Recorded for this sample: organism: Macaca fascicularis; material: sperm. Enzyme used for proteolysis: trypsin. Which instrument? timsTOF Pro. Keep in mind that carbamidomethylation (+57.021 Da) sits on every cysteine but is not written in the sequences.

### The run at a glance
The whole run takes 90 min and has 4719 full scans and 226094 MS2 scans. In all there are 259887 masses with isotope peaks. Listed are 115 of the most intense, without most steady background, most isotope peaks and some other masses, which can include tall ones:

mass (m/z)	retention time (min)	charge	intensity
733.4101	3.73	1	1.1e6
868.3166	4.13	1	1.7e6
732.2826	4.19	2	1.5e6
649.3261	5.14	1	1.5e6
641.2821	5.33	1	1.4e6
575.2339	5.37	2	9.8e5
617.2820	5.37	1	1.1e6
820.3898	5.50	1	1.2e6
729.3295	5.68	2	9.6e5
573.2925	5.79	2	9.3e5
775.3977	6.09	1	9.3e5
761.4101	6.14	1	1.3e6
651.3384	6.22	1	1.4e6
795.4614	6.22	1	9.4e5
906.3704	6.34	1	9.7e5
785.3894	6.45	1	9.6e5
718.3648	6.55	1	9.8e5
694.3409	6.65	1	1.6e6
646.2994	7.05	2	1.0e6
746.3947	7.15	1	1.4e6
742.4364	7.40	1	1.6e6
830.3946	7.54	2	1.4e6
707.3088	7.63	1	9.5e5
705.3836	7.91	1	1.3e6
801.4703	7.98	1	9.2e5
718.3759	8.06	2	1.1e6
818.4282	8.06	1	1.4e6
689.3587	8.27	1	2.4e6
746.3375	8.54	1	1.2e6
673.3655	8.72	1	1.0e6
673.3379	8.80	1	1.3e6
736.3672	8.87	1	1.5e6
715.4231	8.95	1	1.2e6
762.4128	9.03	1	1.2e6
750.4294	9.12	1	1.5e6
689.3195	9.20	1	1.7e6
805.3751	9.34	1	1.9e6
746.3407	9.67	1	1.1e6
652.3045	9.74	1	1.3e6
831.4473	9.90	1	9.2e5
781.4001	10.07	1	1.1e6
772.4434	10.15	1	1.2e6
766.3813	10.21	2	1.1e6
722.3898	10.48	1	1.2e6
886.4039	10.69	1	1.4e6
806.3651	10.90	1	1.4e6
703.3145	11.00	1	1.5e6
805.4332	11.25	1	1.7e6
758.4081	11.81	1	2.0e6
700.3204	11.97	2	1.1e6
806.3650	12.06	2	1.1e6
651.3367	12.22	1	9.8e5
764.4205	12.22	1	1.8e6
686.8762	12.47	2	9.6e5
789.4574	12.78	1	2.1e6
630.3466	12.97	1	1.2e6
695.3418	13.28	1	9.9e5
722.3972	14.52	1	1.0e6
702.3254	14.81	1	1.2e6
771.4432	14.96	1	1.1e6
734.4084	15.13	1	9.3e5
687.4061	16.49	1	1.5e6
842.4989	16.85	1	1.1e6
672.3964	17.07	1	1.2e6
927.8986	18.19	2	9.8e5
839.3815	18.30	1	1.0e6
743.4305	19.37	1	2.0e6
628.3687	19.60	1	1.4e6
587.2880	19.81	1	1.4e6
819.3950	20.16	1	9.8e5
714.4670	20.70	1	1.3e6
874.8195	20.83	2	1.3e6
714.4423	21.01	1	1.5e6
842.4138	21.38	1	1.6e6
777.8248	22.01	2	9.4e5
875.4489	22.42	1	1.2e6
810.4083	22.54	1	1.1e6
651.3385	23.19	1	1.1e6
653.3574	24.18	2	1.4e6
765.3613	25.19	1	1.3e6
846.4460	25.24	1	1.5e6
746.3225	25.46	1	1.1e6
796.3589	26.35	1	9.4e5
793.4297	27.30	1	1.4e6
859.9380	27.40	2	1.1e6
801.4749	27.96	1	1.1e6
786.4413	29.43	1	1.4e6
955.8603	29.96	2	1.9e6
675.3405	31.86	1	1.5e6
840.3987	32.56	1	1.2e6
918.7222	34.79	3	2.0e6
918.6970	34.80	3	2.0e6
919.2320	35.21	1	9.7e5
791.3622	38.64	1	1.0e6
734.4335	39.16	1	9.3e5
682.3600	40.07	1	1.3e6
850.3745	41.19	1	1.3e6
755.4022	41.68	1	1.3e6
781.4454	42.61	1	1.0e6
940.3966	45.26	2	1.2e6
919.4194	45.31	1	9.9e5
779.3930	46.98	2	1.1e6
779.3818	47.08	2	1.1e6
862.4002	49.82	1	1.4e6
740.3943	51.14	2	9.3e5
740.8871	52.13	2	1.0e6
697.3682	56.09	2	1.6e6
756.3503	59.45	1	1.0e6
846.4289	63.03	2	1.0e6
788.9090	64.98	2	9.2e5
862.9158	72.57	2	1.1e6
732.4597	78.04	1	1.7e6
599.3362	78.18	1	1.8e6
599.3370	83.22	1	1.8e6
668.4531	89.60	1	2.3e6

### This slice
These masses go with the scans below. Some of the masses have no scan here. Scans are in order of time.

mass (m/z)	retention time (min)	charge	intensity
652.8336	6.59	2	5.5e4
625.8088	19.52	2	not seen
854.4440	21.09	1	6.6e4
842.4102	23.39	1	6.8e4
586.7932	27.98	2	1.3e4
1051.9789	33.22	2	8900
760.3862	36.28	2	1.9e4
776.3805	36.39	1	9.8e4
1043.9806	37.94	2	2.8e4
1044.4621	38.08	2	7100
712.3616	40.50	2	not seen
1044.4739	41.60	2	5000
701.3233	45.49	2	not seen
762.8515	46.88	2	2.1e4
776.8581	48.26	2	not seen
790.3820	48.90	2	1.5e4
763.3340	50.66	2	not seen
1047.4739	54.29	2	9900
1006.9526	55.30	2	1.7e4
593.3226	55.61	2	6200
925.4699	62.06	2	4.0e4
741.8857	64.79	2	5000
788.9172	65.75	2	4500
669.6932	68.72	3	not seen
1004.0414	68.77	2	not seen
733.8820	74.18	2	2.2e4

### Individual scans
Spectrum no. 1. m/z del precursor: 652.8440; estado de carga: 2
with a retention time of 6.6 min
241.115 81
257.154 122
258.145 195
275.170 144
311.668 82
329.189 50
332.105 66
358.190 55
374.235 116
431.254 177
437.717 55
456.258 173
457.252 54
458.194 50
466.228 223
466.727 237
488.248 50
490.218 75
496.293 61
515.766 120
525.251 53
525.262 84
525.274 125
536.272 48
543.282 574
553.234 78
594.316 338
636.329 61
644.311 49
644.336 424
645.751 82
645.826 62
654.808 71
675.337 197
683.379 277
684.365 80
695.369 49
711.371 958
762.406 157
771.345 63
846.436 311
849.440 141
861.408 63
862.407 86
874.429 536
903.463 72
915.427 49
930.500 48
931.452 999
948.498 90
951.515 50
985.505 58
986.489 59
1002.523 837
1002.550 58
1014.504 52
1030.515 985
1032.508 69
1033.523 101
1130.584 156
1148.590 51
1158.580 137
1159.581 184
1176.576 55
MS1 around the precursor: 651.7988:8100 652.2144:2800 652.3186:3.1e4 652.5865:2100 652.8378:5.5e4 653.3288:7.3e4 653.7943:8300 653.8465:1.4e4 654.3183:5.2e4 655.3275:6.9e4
Fragment matches:
y2	275.170
y3	374.235
y4	431.254
y5	594.316
y7	762.406
y8	849.440
y9	948.498
y11	1148.590
b4	456.258
b5	543.282
b7	711.371
b8	874.429
b8++	437.717
b9	931.452
b9++	466.228
b10	1030.515
b10++	515.766
b11	1158.580
y2-NH3	258.145
y9-H2O	930.500
y11-H2O	1130.584
b5-H2O	525.274
b6-H2O++	311.668
a3	329.189
a7	683.379
a8	846.436
a9	903.463
a10	1002.523
p-NH3++	644.336
int PAYGV	488.248
b9++ iso1	466.727
b11 iso1	1159.581
Candidate peptides:
#1 RAEVSPAYGVQK | confident, 99%

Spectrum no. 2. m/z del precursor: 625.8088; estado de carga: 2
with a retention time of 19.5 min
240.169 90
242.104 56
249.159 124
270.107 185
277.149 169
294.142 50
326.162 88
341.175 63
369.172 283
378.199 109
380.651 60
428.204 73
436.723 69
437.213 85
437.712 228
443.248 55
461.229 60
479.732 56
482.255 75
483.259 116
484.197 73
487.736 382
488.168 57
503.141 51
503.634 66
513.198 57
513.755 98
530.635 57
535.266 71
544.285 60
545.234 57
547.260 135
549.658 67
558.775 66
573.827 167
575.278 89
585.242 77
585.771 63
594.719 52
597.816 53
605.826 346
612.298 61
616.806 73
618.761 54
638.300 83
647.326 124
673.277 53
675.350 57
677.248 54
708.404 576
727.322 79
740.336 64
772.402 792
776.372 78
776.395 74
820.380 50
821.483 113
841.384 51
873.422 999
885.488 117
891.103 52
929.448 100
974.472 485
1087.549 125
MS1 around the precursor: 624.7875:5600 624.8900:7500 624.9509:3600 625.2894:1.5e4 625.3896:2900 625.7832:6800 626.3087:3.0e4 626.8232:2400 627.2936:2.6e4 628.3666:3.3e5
Fragment matches:
y5	647.326
y6	776.372
y7	873.422
y7++	437.213
y8	974.472
y8++	487.736
y9	1087.549
y9++	544.285
b2	277.149
b3	378.199
y7-H2O++	428.204
y9-H2O++	535.266
a2	249.159
p-H2O++	616.806
int PEQE	484.197
int PEQEKD	727.322
Candidate peptides:
#1 YLTPEQEKDK | confident, 99%

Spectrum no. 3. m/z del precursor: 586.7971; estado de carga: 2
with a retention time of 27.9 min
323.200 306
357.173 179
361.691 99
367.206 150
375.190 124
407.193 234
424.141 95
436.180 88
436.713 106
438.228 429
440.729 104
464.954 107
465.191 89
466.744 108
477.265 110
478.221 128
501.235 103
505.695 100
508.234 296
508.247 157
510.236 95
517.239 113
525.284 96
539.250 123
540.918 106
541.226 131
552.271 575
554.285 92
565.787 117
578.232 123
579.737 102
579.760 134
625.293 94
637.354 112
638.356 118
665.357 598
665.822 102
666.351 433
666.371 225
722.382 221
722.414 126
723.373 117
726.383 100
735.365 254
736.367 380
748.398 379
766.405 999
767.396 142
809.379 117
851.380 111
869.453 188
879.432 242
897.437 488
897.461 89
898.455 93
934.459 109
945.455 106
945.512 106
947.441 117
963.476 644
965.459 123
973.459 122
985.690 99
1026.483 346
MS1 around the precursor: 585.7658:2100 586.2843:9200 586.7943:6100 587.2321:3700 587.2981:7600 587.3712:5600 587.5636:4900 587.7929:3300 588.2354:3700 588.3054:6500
Fragment matches:
y3	407.193
y4	508.247
y6	735.365
y8	945.455
b4	438.228
b5	552.271
b6	665.357
b7	766.405
b8	897.437
b9	1026.483
b3-H2O	323.200
b7-H2O	748.398
b8-H2O	879.432
a8	869.453
Candidate peptides:
#1 QVLD[-18.0106]NLTMEK | doubtful, 25%

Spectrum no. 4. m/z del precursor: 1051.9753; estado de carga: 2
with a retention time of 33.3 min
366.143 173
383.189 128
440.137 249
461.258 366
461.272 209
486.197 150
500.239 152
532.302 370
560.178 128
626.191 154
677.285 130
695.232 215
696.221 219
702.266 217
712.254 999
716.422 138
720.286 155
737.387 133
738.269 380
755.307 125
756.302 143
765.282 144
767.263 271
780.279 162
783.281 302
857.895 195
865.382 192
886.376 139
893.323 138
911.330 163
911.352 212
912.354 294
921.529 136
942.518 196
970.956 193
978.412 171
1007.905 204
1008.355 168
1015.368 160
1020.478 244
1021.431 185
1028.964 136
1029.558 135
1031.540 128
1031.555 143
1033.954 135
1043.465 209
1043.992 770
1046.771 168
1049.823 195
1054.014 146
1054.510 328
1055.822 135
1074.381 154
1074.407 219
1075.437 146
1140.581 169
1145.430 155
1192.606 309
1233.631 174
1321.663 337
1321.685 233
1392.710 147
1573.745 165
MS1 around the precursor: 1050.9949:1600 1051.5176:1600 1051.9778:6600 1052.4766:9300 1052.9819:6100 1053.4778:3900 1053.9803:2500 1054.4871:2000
Fragment matches:
y4	461.272
y5	532.302
y7	716.422
y9	942.518
y10	1029.558
y11	1192.606
b3	440.137
b6	712.254
b7	783.281
b8	911.352
b9	1074.407
b6-NH3	695.232
b7-H2O	765.282
b8-H2O	893.323
p-NH3++	1043.465
Candidate peptides:
#1 YM[+15.9949]ESNAAQYSPEALASVQK | fairly confident, 90%

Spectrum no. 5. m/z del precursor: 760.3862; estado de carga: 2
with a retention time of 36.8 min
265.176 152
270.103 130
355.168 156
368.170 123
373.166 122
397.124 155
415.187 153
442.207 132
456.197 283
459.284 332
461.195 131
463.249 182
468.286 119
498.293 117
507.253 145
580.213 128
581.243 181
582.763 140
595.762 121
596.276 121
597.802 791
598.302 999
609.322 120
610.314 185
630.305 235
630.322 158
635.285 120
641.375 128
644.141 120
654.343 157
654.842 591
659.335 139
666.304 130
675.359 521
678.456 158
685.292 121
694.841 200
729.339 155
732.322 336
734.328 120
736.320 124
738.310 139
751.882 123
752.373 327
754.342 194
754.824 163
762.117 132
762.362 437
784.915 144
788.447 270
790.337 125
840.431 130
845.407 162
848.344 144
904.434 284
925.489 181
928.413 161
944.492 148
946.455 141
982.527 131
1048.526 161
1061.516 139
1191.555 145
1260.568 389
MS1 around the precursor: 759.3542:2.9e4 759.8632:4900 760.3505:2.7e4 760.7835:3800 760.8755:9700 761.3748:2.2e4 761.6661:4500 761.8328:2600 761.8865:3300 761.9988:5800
Fragment matches:
y4	459.284
y6	675.359
y7	788.447
y8	925.489
y8++	463.249
y9	982.527
y11++	597.802
y12++	654.343
b7	732.322
b8	845.407
b9	946.455
b12	1260.568
int PDG	270.103
y11++ iso1	598.302
Candidate peptides:
#1 [-17.0265]-QTLPDGHLTDQALK | confident, 99%

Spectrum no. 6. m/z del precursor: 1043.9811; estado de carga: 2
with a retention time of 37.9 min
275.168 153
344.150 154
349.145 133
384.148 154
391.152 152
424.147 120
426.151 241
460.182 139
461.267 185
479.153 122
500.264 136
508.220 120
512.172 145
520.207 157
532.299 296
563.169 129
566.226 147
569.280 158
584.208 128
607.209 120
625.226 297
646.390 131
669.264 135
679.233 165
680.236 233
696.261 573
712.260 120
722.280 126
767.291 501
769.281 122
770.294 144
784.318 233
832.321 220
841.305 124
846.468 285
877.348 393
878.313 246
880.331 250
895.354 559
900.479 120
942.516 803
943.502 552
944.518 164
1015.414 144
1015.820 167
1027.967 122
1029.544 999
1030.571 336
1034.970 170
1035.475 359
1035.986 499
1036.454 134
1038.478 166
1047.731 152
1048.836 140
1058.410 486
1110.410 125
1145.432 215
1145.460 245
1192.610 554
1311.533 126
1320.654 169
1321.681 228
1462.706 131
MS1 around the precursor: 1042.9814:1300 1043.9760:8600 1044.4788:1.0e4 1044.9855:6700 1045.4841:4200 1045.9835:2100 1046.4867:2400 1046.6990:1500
Against scan 4, this peptide measures about 15.99 Da lighter. Shared peaks include that scan's y4, y5, y9, y10 and y11. Shifted by that mass: that scan's b3 to 424.147, b6 to 696.261, b7 to 767.291, b8 to 895.354, b9 to 1058.410.
Fragment matches:
y2	275.168
y4	461.267
y5	532.299
y9	942.516
y10	1029.544
y11	1192.610
y12	1320.654
b3	424.147
b5	625.226
b6	696.261
b7	767.291
b8	895.354
b9	1058.410
b10	1145.460
b5-H2O	607.209
b6-NH3	679.233
b8-H2O	877.348
b8-NH3	878.313
p-H2O++	1034.970
p-NH3++	1035.475
int SNAA	344.150
Candidate peptides:
#1 YMESNAAQYSPEALASVQK | confident, 99%

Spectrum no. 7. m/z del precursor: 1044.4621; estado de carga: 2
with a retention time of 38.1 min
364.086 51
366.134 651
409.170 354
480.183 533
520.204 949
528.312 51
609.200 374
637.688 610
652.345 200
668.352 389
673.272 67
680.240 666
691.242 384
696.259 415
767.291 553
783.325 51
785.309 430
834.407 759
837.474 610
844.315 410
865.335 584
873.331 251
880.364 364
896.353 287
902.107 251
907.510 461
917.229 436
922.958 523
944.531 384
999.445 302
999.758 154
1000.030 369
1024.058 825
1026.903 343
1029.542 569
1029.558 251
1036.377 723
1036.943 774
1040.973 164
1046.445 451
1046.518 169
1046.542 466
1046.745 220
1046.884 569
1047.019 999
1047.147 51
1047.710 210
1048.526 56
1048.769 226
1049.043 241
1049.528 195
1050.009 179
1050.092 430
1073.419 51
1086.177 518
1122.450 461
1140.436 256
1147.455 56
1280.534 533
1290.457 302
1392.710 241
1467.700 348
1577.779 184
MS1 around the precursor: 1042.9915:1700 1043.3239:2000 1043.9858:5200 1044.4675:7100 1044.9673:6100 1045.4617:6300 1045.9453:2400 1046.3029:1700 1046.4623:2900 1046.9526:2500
Against scan 6, the neutral mass is about 0.96 Da heavier. Shared peaks include that scan's b6, b7 and y10.
Fragment matches:
y10	1029.558
y13	1392.710
y15	1577.779
b6	696.259
b7	767.291
b8	896.353
Candidate peptides:
#1 YMESNAAQ[+0.9840]YSPEALASVQK | tentative, 50%

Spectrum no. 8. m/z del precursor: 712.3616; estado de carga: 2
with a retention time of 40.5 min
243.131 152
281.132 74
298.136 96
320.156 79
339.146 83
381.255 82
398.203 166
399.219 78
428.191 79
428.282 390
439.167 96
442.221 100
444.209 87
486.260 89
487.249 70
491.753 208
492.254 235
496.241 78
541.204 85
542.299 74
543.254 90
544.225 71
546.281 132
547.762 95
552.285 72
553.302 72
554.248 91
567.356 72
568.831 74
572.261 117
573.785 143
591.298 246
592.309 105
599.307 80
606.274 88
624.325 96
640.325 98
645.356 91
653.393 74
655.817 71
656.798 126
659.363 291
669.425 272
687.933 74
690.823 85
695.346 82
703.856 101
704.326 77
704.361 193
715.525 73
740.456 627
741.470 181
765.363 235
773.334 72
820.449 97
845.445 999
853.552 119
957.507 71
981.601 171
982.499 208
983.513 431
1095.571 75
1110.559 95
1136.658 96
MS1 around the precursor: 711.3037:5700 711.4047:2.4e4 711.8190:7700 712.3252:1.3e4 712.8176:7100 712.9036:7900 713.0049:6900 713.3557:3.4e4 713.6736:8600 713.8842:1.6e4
Fragment matches:
y4	546.281
y5	659.363
y6	845.445
y7	982.499
y7++	491.753
y8	1110.559
y9++	591.298
y10++	655.817
b2	243.131
b4	442.221
b6	765.363
p-NH3++	703.856
y7++ iso1	492.254
Candidate peptides:
#1 LEAQHWLELER | confident, 99%

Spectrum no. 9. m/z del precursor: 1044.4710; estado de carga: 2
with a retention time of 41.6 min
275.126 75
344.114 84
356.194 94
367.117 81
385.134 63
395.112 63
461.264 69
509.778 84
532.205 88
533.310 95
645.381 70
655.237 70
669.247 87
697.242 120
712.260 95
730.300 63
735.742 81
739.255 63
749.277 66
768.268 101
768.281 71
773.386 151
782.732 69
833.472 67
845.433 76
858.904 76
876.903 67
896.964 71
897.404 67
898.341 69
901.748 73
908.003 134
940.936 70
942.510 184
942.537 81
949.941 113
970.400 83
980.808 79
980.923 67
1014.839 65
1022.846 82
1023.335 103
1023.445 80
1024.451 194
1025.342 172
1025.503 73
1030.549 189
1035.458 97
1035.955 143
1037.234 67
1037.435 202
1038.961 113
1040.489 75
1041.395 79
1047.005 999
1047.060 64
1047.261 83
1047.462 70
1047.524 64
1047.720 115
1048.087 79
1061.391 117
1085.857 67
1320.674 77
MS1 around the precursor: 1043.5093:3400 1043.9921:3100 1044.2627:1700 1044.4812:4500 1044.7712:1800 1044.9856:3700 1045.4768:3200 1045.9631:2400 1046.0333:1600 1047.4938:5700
Against scan 6, this peptide measures about 0.98 Da heavier. Recurring here: that scan's y4, y9 and y12. Shifted by that mass: scan 6's b6 to 697.242, b7 to 768.281.
Fragment matches:
y4	461.264
y6	645.381
y9	942.537
y12	1320.674
b6	697.242
b7	768.281
b9-H2O	1041.395
a6	669.247
p-H2O++	1035.458
p-NH3++	1035.955
Candidate peptides:
#1 YMESN[+0.9840]AAQYSPEALASVQK | tentative, 60%

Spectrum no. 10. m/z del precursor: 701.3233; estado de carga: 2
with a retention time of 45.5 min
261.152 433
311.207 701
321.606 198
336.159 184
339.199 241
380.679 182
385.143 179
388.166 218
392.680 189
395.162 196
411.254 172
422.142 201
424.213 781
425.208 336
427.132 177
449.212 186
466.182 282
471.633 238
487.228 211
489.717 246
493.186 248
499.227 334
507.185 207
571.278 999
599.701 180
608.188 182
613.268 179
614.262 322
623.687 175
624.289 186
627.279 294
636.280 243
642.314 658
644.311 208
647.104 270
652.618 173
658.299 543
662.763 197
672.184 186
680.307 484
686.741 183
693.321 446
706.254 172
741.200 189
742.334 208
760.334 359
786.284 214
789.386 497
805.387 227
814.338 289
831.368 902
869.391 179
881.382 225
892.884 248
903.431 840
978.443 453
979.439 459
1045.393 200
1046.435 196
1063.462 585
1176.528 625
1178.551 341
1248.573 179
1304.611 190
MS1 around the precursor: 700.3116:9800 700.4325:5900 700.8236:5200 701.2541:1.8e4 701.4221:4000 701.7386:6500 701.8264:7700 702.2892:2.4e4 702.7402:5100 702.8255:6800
Fragment matches:
y3	261.152
y4	424.213
y5	571.278
y6	642.314
y7	789.386
y8	903.431
y9	1063.462
y10	1176.528
y11++	624.289
y12	1304.611
b4	339.199
b5	499.227
b6	613.268
b7	760.334
b8	831.368
b9	978.443
y9-NH3	1046.435
b7-H2O	742.334
b8-NH3	814.338
int CNF	422.142
b9 iso1	979.439
Candidate peptides:
#1 PGALCNFAFYGGK | confident, 99%

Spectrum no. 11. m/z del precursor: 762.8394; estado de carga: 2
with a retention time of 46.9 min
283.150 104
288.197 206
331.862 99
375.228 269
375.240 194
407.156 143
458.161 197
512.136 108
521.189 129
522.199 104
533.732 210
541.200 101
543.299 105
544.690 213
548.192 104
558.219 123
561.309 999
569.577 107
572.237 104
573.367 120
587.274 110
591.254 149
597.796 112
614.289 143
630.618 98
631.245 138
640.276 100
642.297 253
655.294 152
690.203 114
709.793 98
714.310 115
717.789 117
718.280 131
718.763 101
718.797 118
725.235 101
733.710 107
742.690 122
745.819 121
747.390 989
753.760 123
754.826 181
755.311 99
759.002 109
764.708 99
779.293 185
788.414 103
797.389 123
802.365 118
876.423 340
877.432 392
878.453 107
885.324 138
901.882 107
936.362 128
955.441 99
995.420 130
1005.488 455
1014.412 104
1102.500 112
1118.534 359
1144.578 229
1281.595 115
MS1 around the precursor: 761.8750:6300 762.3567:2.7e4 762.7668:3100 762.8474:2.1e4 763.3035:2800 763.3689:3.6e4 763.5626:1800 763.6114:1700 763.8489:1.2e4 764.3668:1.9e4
Fragment matches:
y2	288.197
y3	375.240
y4	561.309
y5	747.390
y6	876.423
y8	1118.534
y9	1281.595
b3	407.156
b4	521.189
y4-H2O	543.299
b5-H2O	631.245
Candidate peptides:
#1 ENYNQEWWSLR | confident, 99%

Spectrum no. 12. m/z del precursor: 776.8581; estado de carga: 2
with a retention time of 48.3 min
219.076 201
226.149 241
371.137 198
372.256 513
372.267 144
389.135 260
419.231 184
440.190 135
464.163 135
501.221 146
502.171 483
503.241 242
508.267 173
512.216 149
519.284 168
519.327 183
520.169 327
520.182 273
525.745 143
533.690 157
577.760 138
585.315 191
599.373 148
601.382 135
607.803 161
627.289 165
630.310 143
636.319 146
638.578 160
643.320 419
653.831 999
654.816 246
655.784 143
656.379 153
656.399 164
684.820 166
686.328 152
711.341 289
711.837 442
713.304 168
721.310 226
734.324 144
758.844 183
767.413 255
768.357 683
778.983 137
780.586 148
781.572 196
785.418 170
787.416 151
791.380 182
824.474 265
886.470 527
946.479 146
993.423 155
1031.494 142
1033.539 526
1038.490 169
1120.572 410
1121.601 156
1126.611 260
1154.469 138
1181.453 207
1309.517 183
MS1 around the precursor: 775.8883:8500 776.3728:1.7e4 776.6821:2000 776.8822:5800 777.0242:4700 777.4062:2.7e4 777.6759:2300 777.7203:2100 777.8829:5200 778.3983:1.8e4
Fragment matches:
y3	372.256
y4	519.327
y5	656.379
y6	785.418
y7	886.470
y8	1033.539
y9	1120.572
y10++	653.831
y11++	711.341
b4	520.182
b9	1181.453
y6-H2O	767.413
y8-H2O++	508.267
b4-H2O	502.171
a2	219.076
p-NH3++	768.357
y11++ iso1	711.837
Candidate peptides:
#1 MDWSFTEHFKPK | confident, 99%

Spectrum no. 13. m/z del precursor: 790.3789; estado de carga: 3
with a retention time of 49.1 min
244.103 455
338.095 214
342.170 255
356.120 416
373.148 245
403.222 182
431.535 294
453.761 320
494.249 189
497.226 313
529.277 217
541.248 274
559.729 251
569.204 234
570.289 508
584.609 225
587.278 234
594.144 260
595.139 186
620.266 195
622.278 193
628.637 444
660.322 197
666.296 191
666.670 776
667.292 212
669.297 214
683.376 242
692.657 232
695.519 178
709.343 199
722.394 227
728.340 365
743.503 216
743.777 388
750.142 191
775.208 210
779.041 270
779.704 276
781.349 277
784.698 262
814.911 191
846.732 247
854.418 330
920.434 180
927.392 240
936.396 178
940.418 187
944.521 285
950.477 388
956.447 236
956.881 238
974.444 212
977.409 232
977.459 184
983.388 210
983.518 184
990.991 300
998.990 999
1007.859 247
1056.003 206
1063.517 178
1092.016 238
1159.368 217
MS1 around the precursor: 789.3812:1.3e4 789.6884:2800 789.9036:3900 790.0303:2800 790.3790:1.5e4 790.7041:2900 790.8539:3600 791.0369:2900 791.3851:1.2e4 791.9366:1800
Fragment matches:
y5	570.289
y6	683.376
y17++	950.477
y18++	998.990
y19++	1063.517
y19+++	709.343
y20++	1092.016
b2	244.103
b3	373.148
b9	927.392
y8-H2O++	453.761
b11-NH3++	559.729
p-NH3+++	784.698
Candidate peptides:
#1 WGEPGTNGQHAFYQLIHQGTK | fairly confident, 90%

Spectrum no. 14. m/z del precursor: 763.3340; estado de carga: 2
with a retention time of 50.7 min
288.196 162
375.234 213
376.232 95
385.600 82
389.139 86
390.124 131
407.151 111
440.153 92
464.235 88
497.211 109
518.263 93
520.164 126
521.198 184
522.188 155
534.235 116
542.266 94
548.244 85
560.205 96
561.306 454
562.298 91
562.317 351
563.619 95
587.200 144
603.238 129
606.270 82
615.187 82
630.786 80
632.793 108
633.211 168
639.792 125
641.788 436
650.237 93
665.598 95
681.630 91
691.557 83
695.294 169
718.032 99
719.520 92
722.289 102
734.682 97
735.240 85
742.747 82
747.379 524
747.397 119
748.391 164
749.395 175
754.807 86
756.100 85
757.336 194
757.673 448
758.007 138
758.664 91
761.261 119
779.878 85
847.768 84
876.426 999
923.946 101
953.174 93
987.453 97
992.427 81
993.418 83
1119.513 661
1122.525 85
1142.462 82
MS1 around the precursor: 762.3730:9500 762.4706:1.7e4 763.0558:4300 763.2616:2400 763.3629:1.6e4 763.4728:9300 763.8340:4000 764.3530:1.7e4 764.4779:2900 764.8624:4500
Compared with scan 11, the neutral mass is about 0.99 Da heavier. The peaks in common include scan 11's b3, b4, y2, y3, y4, y5 and y6. Moved by the same mass: scan 11's y8 to 1119.513.
Fragment matches:
y2	288.196
y3	375.234
y4	561.306
y5	747.397
y6	876.426
y8	1119.513
y9++	641.788
b3	407.151
b4	521.198
b5	650.237
y7-H2O	987.453
y9-H2O++	632.793
b3-H2O	389.139
b3-NH3	390.124
b5-NH3	633.211
b6-H2O	761.261
p-NH3++	754.807
Candidate peptides:
#1 ENYNQ[+0.9840]EWWSLR | tentative, 60%
#2 ENYN[+0.9840]QEWWSLR | tentative, 40%

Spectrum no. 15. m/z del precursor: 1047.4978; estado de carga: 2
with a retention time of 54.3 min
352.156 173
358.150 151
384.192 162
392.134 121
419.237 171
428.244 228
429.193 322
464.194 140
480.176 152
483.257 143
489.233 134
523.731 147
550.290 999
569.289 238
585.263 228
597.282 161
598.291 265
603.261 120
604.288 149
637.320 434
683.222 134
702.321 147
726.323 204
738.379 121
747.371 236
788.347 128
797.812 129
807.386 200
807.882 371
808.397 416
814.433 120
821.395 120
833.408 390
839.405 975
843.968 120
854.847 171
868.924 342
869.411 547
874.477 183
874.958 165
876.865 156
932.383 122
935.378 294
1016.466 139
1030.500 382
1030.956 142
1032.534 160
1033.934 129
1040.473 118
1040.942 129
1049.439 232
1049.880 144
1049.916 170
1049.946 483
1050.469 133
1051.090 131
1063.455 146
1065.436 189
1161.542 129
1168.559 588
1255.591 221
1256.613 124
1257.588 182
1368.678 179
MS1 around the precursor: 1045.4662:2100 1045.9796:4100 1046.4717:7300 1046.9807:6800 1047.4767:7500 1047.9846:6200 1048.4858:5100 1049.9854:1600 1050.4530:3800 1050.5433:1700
Fragment matches:
y5	550.290
y6	637.320
y7	738.379
y8	869.411
y11	1168.559
y12	1255.591
y13	1368.678
y16++	833.408
y17++	868.924
b4	429.193
b6	597.282
b7	726.323
b8	839.405
b8-H2O	821.395
a6	569.289
Candidate peptides:
#1 EIDAPAELSPTTMTSPISPH | confident, 99%

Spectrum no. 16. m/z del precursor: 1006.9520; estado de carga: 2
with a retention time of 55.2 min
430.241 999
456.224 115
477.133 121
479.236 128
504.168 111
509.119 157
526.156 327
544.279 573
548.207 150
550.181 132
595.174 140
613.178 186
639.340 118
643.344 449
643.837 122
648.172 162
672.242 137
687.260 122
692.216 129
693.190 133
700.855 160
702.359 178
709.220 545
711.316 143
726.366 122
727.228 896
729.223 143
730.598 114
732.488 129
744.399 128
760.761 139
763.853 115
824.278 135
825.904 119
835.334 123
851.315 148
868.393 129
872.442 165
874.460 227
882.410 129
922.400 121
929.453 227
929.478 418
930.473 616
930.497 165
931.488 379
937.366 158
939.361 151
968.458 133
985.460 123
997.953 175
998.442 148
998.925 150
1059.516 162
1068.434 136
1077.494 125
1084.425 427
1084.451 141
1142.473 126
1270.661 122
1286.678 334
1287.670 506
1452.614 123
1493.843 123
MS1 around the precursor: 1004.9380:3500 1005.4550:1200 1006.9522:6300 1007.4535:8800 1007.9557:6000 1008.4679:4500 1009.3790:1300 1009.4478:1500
Fragment matches:
y3	430.241
y4	544.279
y5	643.344
y6	744.399
y7	872.442
y8	929.478
y11	1286.678
y11++	643.837
y12++	700.855
b4	526.156
b5	613.178
b6	727.228
b7	824.278
b8	937.366
b9	1084.451
y9-NH3	1059.516
b5-H2O	595.174
b6-H2O	709.220
b13-NH3	1452.614
p-H2O++	997.953
p-NH3++	998.442
int DCSN	477.133
Candidate peptides:
#1 SYDCSNPLFGQTVNPWK | confident, 99%

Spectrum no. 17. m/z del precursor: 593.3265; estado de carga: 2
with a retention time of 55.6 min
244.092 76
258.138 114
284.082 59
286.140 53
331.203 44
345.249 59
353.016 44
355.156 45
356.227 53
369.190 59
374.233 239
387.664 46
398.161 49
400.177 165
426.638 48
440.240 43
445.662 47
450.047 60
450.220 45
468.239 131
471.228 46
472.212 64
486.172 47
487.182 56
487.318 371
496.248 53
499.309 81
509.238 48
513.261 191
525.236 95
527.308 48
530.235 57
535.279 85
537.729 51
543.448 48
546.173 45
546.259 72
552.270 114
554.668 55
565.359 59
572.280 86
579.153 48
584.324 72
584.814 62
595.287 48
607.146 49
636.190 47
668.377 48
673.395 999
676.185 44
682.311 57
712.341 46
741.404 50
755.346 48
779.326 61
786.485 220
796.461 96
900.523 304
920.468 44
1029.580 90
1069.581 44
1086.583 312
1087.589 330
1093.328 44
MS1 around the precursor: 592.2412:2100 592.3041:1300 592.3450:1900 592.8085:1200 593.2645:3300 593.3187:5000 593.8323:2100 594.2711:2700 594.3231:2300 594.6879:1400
Fragment matches:
y4	374.233
y5	487.318
y6	673.395
y7	786.485
y8	900.523
y9	1029.580
y10	1086.583
b3	286.140
b4	400.177
b5	513.261
y4-H2O	356.227
y10-NH3++	535.279
b6-NH3	682.311
a3	258.138
p-H2O++	584.324
p-NH3++	584.814
int EN	244.092
y10 iso1	1087.589
Candidate peptides:
#1 VGENIWLGGIK | confident, 99%

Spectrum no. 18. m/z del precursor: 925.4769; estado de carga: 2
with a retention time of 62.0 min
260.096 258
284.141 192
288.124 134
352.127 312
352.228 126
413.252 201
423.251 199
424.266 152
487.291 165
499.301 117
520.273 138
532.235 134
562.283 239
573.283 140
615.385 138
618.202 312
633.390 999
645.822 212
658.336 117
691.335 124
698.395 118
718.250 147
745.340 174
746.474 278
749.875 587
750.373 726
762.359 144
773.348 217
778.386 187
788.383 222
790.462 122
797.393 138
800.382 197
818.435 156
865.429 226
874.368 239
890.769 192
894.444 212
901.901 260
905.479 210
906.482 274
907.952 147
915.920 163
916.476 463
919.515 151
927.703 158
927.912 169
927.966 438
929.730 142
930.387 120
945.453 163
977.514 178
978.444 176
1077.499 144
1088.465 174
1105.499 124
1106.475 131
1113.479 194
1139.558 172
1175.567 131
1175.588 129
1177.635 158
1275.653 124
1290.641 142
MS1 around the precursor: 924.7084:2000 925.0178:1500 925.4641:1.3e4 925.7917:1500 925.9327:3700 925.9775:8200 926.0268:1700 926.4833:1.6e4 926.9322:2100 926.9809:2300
Fragment matches:
y3	423.251
y5	633.390
y6	746.474
y11	1290.641
y11++	645.822
b3	413.252
y10-NH3++	573.283
b6-NH3	800.382
p-H2O++	916.476
Candidate peptides:
#1 QK[+43.0058]LFQEDDGIPLYLK | doubtful, 15%
#2 [+43.0058]-QKLFQEDDGIPLYLK | doubtful, 10%

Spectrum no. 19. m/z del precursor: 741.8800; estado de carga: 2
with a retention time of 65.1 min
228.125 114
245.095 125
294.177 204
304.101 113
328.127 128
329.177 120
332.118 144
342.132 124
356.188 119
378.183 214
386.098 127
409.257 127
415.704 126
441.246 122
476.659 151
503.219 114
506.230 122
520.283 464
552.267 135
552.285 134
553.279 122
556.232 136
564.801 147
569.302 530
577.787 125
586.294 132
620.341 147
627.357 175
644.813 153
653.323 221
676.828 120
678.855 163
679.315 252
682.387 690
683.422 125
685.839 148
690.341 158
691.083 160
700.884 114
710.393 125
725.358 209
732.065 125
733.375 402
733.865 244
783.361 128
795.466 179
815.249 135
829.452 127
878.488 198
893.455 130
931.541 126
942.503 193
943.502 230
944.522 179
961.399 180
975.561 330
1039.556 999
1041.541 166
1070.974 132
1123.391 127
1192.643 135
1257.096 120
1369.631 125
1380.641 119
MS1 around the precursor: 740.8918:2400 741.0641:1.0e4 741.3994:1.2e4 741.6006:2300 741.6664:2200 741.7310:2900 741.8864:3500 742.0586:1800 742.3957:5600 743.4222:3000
Fragment matches:
y2	294.177
y3	441.246
y4	569.302
y5	682.387
y6	795.466
y7	942.503
y8	1039.556
y8++	520.283
y9++	577.787
b3	329.177
y4-NH3	552.285
y8-CH4SO	975.561
y11-NH3++	676.828
b7-H2O	783.361
p-NH3++	733.375
y7 iso1	943.502
Candidate peptides:
#1 LNTDPM[+15.9949]LLQFFK | confident, 99%

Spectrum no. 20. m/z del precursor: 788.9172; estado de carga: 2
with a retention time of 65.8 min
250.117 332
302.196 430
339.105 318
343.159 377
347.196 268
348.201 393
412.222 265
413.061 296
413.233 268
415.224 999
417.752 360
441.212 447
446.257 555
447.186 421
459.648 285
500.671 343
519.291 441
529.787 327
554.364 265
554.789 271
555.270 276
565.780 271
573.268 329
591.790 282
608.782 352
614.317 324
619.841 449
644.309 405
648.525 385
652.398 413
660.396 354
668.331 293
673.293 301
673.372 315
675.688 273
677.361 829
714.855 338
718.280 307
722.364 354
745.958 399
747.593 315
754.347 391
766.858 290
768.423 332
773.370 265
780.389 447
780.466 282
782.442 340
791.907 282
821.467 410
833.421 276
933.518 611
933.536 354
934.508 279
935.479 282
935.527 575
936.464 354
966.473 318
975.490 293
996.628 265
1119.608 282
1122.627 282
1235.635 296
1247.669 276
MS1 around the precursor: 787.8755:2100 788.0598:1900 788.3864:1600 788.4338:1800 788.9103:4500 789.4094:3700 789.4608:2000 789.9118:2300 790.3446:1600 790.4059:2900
Fragment matches:
y4	446.257
y8	933.536
y9	1119.608
y10	1247.669
b5	644.309
b6-H2O	773.370
Candidate peptides:
#1 ASK[+43.0058]QWFINIADIK | tentative, 40%

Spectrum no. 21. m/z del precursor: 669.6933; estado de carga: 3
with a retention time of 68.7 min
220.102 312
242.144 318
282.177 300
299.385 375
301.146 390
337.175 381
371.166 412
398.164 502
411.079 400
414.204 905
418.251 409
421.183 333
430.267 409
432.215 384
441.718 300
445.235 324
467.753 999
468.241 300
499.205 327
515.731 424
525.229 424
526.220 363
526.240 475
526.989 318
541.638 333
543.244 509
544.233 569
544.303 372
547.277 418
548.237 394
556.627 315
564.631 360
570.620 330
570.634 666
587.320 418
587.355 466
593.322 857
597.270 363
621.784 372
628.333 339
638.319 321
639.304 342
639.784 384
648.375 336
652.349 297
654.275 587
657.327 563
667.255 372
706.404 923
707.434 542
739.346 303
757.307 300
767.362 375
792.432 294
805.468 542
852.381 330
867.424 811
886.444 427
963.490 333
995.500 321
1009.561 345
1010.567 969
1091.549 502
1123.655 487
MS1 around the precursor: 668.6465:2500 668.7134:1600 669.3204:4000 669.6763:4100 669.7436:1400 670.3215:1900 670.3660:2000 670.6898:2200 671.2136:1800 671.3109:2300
Fragment matches:
y4	430.267
y5	593.322
y6	706.404
y7	805.468
y9	1009.561
b5	543.244
b4-NH3	398.164
b5-H2O	525.229
b5-NH3	526.220
b6-H2O	638.319
b6-NH3	639.304
b7-NH3	767.362
b8-H2O	867.424
Candidate peptides:
#1 QQGTQLQTIGFVLYSVPK | fairly confident, 90%

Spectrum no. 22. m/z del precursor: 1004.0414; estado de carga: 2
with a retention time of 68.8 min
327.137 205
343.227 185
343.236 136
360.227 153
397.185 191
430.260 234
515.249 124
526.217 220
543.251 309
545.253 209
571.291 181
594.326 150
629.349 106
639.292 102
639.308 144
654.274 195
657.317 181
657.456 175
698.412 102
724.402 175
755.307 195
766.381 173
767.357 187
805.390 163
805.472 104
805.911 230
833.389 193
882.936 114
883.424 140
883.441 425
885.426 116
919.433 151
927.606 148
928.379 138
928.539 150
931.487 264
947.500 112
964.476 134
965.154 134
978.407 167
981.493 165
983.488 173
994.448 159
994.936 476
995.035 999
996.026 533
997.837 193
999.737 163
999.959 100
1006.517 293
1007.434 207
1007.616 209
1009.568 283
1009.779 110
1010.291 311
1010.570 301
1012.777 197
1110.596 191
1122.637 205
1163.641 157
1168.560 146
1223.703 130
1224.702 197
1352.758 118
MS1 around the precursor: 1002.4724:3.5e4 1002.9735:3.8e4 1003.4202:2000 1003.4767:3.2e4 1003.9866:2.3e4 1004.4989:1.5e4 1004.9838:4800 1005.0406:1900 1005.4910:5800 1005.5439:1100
Same neutral mass as scan 21, in a different charge state and at about the same time. The peaks in common include that scan's b5, y4, y7 and y9.
Fragment matches:
y3	343.236
y4	430.260
y7	805.472
y9	1009.568
y10	1122.637
y11	1223.703
b5	543.251
b8	885.426
y13-NH3++	724.402
y17-NH3++	931.487
b4-H2O	397.185
b5-NH3	526.217
b6-NH3	639.308
b7-H2O	766.381
b7-NH3	767.357
b9-NH3	981.493
a5	515.249
p-H2O++	995.035
int FVL	360.227
y9 iso1	1010.570
Candidate peptides:
#1 QQGTQLQTIGFVLYSVPK | fairly confident, 90%

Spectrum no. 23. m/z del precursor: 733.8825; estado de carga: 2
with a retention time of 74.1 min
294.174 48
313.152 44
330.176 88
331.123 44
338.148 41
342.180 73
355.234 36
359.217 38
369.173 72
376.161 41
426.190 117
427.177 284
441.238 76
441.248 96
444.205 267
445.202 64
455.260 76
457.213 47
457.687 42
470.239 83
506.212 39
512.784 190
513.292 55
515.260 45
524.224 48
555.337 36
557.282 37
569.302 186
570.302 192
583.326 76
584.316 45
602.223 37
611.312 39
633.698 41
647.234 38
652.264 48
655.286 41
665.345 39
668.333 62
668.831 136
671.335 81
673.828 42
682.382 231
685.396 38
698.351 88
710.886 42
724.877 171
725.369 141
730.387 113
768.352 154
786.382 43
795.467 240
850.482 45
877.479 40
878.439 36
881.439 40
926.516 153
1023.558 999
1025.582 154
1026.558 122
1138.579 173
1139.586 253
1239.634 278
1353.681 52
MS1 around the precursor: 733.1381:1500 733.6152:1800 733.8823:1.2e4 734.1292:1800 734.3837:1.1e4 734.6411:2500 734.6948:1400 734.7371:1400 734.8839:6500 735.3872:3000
Relative to scan 19, the neutral mass is about 15.99 Da lighter. Recurring here: that scan's y2, y3, y4, y5 and y6. Shifted by that mass: scan 19's y7 to 926.516, y8 to 1023.558.
Fragment matches:
y2	294.174
y3	441.248
y4	569.302
y5	682.382
y6	795.467
y7	926.516
y8	1023.558
y9	1138.579
y10	1239.634
y11	1353.681
b4	444.205
y10-H2O++	611.312
y11-H2O++	668.333
y11-NH3++	668.831
b4-H2O	426.190
b4-NH3	427.177
b5-NH3	524.224
b7-NH3	768.352
b8-NH3	881.439
p-H2O++	724.877
p-NH3++	725.369
int NTD	331.123
int PML	342.180
int PMLL	455.260
int PMLLQ	583.326
int PMLLQF	730.387
Candidate peptides:
#1 LNTDPMLLQFFK | confident, 99%

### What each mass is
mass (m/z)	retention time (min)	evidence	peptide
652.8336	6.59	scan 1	RAEVSPAYGVQK
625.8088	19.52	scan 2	YLTPEQEKDK
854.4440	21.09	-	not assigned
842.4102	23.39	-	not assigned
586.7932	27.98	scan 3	QVLD[-18.0106]NLTMEK (only a guess)
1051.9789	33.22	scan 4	YM[+15.9949]ESNAAQYSPEALASVQK
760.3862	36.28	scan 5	[-17.0265]-QTLPDGHLTDQALK
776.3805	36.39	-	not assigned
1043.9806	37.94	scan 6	YMESNAAQYSPEALASVQK
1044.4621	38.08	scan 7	YMESNAAQ[+0.9840]YSPEALASVQK (uncertain)
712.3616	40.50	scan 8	LEAQHWLELER
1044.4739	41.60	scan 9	YMESN[+0.9840]AAQYSPEALASVQK (uncertain)
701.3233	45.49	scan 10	PGALCNFAFYGGK
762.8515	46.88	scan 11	ENYNQEWWSLR
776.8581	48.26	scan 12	MDWSFTEHFKPK
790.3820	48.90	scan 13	WGEPGTNGQHAFYQLIHQGTK
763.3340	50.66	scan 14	ENYNQ[+0.9840]EWWSLR (site uncertain)
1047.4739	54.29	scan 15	EIDAPAELSPTTMTSPISPH
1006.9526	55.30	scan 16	SYDCSNPLFGQTVNPWK
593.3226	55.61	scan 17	VGENIWLGGIK
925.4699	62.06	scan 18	QK[+43.0058]LFQEDDGIPLYLK (only a guess)
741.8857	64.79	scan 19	LNTDPM[+15.9949]LLQFFK
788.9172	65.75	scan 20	ASK[+43.0058]QWFINIADIK (only a guess)
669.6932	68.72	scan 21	QQGTQLQTIGFVLYSVPK
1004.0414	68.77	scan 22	QQGTQLQTIGFVLYSVPK
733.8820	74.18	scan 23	LNTDPMLLQFFK